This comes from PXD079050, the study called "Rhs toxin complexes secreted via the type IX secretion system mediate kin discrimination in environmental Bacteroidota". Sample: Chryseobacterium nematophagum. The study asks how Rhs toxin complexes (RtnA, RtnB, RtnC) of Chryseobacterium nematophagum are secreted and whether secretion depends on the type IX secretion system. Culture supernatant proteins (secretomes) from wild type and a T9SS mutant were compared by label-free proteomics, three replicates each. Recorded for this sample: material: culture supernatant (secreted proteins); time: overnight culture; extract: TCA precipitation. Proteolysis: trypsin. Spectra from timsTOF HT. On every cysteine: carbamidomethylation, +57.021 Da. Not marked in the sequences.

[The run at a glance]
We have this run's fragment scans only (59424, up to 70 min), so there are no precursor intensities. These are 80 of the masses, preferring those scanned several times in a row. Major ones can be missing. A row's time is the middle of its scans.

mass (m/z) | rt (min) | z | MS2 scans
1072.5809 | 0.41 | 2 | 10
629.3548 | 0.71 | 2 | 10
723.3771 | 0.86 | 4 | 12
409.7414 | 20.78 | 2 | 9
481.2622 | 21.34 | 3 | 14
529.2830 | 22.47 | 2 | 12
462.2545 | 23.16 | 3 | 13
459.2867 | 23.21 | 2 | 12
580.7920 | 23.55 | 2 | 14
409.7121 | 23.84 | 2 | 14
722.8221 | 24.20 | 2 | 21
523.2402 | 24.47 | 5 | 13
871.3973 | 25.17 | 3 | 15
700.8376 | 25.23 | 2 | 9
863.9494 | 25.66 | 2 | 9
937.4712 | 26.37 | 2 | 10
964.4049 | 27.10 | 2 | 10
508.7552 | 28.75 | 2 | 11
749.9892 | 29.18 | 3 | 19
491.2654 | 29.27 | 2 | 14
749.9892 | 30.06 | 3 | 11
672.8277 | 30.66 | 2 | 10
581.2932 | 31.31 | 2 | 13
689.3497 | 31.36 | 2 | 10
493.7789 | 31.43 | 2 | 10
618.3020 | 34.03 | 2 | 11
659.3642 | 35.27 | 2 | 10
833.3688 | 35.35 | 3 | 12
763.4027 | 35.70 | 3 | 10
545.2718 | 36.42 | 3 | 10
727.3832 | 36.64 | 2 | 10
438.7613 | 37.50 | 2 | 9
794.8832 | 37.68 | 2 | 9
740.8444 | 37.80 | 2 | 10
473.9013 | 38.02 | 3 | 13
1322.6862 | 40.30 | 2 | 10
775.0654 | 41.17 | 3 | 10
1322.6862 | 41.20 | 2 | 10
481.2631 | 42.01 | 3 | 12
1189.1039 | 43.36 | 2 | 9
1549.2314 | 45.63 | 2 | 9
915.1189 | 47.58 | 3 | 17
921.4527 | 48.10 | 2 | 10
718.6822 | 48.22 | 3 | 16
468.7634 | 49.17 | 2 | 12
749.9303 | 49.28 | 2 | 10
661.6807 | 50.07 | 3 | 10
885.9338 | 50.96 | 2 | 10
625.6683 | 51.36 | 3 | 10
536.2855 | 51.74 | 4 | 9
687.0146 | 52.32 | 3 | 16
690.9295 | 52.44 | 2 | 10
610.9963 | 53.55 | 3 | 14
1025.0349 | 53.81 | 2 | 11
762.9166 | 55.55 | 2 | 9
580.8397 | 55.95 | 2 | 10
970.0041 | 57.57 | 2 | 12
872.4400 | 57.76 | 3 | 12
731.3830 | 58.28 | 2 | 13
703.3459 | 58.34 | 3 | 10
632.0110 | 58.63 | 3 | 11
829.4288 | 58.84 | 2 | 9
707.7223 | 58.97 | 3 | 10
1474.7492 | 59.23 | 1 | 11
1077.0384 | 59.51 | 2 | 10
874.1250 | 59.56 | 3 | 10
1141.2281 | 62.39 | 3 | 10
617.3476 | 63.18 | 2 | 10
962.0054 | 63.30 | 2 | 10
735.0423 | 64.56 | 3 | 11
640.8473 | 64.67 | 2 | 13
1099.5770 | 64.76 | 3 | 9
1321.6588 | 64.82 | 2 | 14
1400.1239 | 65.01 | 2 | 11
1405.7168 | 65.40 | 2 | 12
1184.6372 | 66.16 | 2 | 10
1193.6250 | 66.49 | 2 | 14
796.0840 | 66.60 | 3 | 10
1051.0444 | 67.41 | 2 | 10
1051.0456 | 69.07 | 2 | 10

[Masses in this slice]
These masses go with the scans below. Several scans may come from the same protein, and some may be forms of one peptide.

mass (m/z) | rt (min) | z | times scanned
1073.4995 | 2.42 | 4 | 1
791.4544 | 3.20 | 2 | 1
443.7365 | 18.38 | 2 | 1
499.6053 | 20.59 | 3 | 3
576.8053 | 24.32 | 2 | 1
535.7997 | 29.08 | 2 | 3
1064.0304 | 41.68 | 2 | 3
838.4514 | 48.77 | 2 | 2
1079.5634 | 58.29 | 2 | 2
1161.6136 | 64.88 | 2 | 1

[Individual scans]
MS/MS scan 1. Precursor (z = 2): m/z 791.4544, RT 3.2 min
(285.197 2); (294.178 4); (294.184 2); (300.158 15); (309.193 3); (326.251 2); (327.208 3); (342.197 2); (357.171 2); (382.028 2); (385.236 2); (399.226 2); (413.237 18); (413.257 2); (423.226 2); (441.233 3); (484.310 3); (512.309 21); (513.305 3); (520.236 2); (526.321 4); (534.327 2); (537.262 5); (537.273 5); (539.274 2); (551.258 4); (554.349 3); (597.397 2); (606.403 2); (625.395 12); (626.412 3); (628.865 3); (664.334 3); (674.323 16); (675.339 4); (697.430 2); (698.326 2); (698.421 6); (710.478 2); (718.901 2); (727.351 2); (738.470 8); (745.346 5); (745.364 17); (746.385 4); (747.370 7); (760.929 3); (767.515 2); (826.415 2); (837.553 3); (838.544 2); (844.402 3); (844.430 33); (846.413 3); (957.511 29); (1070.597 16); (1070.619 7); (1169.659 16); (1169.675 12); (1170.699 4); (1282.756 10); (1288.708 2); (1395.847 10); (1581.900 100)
Identified fragments:
294.184: y2 +FK
423.226: y3 +E
537.262: y4 +N
674.323: y5 +H
745.364: y6 +A
844.430: y7 +V
957.511: y8 +L
1070.597: y9 +L
1169.675: y10 +V
1282.756: y11 +I
1395.847: y12 +I
698.421: y12^2
300.158: b3 +ADI
413.237: b4 +I
512.309: b5 +V
625.395: b6 +L
738.470: b7 +L
837.553: b8 +V
1288.708: b12
520.236: y4-NH3
727.351: y6-H2O
826.415: y7-H2O
484.310: a5
597.397: a6
710.478: a7
1581.900: precursor
Candidate sequences:
  ADIIVLLVAHNEFK (99%)

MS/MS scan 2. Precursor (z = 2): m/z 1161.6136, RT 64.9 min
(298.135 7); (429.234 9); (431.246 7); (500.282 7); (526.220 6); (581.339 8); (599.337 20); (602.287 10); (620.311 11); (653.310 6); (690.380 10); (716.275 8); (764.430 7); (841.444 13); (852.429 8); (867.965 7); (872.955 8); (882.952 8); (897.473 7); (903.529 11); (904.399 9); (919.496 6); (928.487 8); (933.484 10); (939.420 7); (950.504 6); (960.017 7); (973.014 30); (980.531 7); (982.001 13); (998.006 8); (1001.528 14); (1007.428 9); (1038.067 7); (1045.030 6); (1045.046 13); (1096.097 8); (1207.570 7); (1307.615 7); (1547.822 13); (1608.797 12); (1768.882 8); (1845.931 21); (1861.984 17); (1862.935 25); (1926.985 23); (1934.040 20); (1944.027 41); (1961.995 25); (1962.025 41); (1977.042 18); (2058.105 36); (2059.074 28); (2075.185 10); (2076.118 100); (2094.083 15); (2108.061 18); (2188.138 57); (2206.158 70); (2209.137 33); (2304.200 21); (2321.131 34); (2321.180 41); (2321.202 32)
Identified fragments: no assignments
Candidate sequences: no reliable match
Several fragments fit a peptide of similar m/z: VTIADVNQSNGVIHVVDTVLMP [z=2] - b6 599.337, b8 841.444, b15 1547.822, b19 1962.025, b21 2206.158

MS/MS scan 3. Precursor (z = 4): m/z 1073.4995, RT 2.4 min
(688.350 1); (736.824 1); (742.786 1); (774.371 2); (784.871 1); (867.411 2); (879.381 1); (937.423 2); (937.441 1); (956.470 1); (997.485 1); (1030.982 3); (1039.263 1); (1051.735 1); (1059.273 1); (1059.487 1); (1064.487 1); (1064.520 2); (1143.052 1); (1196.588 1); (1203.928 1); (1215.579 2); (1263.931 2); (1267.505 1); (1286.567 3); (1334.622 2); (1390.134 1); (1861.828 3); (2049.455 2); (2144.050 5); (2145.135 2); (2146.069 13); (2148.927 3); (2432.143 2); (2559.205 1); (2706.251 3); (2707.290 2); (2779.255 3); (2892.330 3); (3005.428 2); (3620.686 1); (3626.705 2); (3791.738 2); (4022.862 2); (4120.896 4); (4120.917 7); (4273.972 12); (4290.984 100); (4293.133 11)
Identified fragments:
774.371: y7
937.441: y8 +Y
1286.567: y11 +SDF
956.470: y16^2
1215.579: y20^2
2559.205: y21 +E
2706.251: y22 +F
4022.862: y33
736.824: b13^2
1861.828: b16 +IFE
2779.255: b23
1390.134: b23^2
2892.330: b24 +L
3005.428: b25 +L
4290.984: precursor
Candidate sequences:
  GNPSFYFEDKDTAIFEFELERENLLSDFYSNTTSHK (90%)

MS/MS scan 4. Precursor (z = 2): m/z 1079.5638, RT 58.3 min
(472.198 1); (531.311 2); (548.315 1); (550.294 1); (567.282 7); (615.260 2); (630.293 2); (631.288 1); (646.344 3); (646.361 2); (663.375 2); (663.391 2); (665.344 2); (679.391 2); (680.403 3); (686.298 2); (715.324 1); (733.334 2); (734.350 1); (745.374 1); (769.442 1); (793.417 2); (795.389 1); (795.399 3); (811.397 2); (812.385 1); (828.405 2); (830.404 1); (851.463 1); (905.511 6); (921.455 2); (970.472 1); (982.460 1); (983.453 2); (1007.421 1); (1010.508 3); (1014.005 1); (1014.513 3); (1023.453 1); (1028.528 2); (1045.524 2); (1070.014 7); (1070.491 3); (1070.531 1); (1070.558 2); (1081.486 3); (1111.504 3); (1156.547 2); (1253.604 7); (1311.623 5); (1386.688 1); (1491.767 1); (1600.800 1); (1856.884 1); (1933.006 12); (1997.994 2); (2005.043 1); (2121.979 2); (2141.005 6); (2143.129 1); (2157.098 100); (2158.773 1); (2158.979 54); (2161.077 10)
Identified fragments:
905.511: y8
1010.508: b8
1253.604: b10 +QD
828.405: y14-NH3^2
1070.558: precursor-H2O^2
Candidate sequences:
  DLEKTFYLQDISKADLMK (40%)
  other (60%)
Further peaks fit a co-eluting peptide: TTVTDNTLSLQGMEVSMTTK [z=2] - y5 567.282, b7 733.334, y7 795.389, y9 983.453, y12 1311.623

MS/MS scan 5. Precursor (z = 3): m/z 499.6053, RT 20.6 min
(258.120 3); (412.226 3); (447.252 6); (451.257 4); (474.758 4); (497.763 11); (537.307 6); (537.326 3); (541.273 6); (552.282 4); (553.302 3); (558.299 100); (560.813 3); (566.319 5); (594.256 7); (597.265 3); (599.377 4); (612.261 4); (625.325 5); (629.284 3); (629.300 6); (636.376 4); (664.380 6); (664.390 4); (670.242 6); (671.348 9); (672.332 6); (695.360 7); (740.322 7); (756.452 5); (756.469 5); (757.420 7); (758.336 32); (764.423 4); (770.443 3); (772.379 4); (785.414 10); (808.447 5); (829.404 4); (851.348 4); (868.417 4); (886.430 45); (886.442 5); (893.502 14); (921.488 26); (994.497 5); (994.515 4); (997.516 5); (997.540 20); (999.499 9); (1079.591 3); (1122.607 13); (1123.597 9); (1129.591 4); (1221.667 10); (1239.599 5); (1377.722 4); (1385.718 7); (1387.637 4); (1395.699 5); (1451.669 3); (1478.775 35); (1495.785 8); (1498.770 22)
Identified fragments:
558.299: y5
695.360: y6 +H
808.447: y7 +L
994.515: y9 +GE
497.763: y9^2
1122.607: y10 +K
1221.667: y11 +V
541.273: y5-NH3
553.302: y10-NH3^2
258.120: b2-H2O
671.348: b6-H2O
672.332: b6-NH3
785.414: b7-NH3
921.488: b8-H2O
Candidate sequences:
  QFVKGELHPTNAR (99%)

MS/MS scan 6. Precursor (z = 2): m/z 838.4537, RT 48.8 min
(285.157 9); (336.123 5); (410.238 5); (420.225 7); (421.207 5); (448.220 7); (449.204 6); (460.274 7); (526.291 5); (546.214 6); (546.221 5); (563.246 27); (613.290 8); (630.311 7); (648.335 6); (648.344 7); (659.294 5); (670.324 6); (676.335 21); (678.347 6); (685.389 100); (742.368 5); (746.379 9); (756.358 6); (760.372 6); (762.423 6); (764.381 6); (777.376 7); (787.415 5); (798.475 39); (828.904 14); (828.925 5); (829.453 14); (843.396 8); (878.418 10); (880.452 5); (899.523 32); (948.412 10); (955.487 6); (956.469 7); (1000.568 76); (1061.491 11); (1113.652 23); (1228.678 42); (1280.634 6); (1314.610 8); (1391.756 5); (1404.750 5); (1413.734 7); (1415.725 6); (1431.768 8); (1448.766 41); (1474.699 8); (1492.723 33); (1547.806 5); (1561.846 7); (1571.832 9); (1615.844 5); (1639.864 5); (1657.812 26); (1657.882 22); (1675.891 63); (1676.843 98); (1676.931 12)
Identified fragments:
460.274: y4
685.389: y6 +PQ
798.475: y7 +L
899.523: y8 +T
1000.568: y9 +T
1113.652: y10 +I
1228.678: y11 +D
1391.756: y12 +Y
1448.766: y13 +G
1561.846: y14 +I
285.157: b3 +NIG
448.220: b4 +Y
563.246: b5 +D
676.335: b6 +I
777.376: b7 +T
878.418: b8 +T
546.221: b5-NH3
420.225: a4
648.335: a6
829.453: precursor-H2O^2
1675.891: precursor
410.238: internal LPQA
449.204: internal IGYD
Candidate sequences:
  NIGYDITTLPQALEK (99%)

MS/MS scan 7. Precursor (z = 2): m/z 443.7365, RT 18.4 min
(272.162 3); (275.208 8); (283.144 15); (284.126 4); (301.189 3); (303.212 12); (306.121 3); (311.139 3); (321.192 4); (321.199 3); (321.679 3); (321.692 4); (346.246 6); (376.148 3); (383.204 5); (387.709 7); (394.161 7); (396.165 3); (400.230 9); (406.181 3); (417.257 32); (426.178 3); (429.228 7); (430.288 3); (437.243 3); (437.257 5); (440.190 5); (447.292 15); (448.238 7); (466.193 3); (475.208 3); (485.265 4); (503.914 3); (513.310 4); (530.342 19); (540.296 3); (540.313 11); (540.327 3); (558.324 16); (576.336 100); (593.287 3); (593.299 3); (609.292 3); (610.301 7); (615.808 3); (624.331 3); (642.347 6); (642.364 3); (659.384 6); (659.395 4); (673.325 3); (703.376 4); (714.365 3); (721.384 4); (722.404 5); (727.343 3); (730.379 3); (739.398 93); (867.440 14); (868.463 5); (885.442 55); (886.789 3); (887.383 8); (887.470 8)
Identified fragments:
275.208: y2 +KK
346.246: y3 +A
447.292: y4 +T
576.336: y5 +E
311.139: b2 +YF
440.190: b3 +E
558.324: y5-H2O
283.144: a2
301.189: internal TAK
Candidate sequences:
  YFETAKK (90%)
  FYETAKK (5%)

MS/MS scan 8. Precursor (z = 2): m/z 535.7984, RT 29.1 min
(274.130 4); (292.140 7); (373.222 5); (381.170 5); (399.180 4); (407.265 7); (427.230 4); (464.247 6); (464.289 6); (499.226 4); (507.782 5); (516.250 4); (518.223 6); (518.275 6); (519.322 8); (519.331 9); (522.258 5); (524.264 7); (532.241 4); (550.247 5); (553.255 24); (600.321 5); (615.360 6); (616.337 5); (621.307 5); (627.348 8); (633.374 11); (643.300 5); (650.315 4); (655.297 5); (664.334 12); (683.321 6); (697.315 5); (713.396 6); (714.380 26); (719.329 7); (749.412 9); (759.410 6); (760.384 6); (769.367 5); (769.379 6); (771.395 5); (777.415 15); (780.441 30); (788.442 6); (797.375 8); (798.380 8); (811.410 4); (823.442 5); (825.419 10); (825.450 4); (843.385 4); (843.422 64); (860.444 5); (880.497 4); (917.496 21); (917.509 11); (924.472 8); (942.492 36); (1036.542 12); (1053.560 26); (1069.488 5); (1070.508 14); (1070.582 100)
Identified fragments:
407.265: y3 +LFK
464.289: y4 +G
627.348: y5 +Y
714.380: y6 +S
843.422: y7 +E
942.492: y8 +V
664.334: b6
777.415: b7 +L
924.472: b8 +F
825.419: y7-H2O
759.410: b7-H2O
760.384: b7-NH3
1070.582: precursor
Candidate sequences:
  KVESYGLFK (99%)

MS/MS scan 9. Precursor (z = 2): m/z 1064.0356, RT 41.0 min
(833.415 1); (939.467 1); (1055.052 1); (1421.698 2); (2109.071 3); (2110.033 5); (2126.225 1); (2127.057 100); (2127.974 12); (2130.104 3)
Identified fragments:
939.467: y8
833.415: b7
2127.057: precursor
Candidate sequences:
  NLSFKENQQVLDFCGVTK (60%)
  other (40%)

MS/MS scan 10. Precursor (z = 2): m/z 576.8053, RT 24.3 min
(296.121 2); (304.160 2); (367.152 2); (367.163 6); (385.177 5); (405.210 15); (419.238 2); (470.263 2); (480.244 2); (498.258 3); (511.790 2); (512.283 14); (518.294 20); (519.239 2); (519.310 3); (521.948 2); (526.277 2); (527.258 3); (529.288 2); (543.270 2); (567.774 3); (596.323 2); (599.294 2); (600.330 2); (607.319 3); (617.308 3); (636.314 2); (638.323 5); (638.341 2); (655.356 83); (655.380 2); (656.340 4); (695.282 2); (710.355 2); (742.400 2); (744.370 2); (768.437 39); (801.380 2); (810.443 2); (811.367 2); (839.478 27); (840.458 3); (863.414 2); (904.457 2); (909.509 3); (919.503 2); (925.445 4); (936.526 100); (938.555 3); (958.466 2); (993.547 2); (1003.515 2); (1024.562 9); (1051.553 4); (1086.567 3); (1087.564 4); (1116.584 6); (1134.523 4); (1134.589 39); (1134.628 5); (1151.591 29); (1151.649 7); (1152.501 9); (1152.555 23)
Identified fragments:
304.160: y2 +ER
405.210: y3 +T
518.294: y4 +I
655.356: y5 +H
768.437: y6 +I
839.478: y7 +A
936.526: y8 +P
512.283: y9^2 +S
385.177: b4
498.258: b5 +I
638.323: y5-NH3
919.503: y8-NH3
296.121: b3-H2O
367.163: b4-H2O
480.244: b5-H2O
617.308: b6-H2O
470.263: a5
419.238: internal PAIH
Candidate sequences:
  ESPAIHITER (99%)

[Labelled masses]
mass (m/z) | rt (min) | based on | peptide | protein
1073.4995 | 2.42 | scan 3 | GNPSFYFEDKDTAIFEFELERENLLSDFYSNTTSHK | GAPS4b N-terminal domain-containing protein (A0A3M7LEF3)
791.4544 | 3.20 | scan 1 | ADIIVLLVAHNEFK | UDP-N-acetyl-D-mannosamine dehydrogenase (A0A3M7LB86)
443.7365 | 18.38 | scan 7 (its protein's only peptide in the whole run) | YFETAKK | Alkaline phosphatase family protein (A0A3M7TE79) (rests on one peptide)
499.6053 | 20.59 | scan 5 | QFVKGELHPTNAR | UDP-N-acetyl-D-mannosamine dehydrogenase (A0A3M7LB86)
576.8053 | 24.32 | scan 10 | ESPAIHITER | UDP-N-acetyl-D-mannosamine dehydrogenase (A0A3M7LB86)
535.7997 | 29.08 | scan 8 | KVESYGLFK | GAPS4b N-terminal domain-containing protein (A0A3M7LEF3)
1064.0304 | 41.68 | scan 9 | NLSFKENQQVLDFCGVTK (uncertain) | UDP-N-acetyl-D-mannosamine dehydrogenase (A0A3M7LB86), if the peptide is right
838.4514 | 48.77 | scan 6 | NIGYDITTLPQALEK | Carboxypeptidase Q (A0A3M7L6Q3)
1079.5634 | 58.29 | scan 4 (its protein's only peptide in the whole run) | DLEKTFYLQDISKADLMK (only a guess) | Uncharacterized protein (A0A3M7LFQ6), if the peptide is right (rests on one peptide)
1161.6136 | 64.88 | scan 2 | not assigned | -

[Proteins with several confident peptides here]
- Scans 1, 5 and 10: 3 peptides of UDP-N-acetyl-D-mannosamine dehydrogenase (D1632_06580, A0A3M7LB86). These scans cover residues 185-197, 327-336 and 371-384 of its 402 residues. Scan 9 may belong here too.
- Scans 3 and 8: 2 peptides of GAPS4b N-terminal domain-containing protein (D1632_05485, A0A3M7LEF3). These scans cover residues 116-151 and 358-366 of its 368 residues.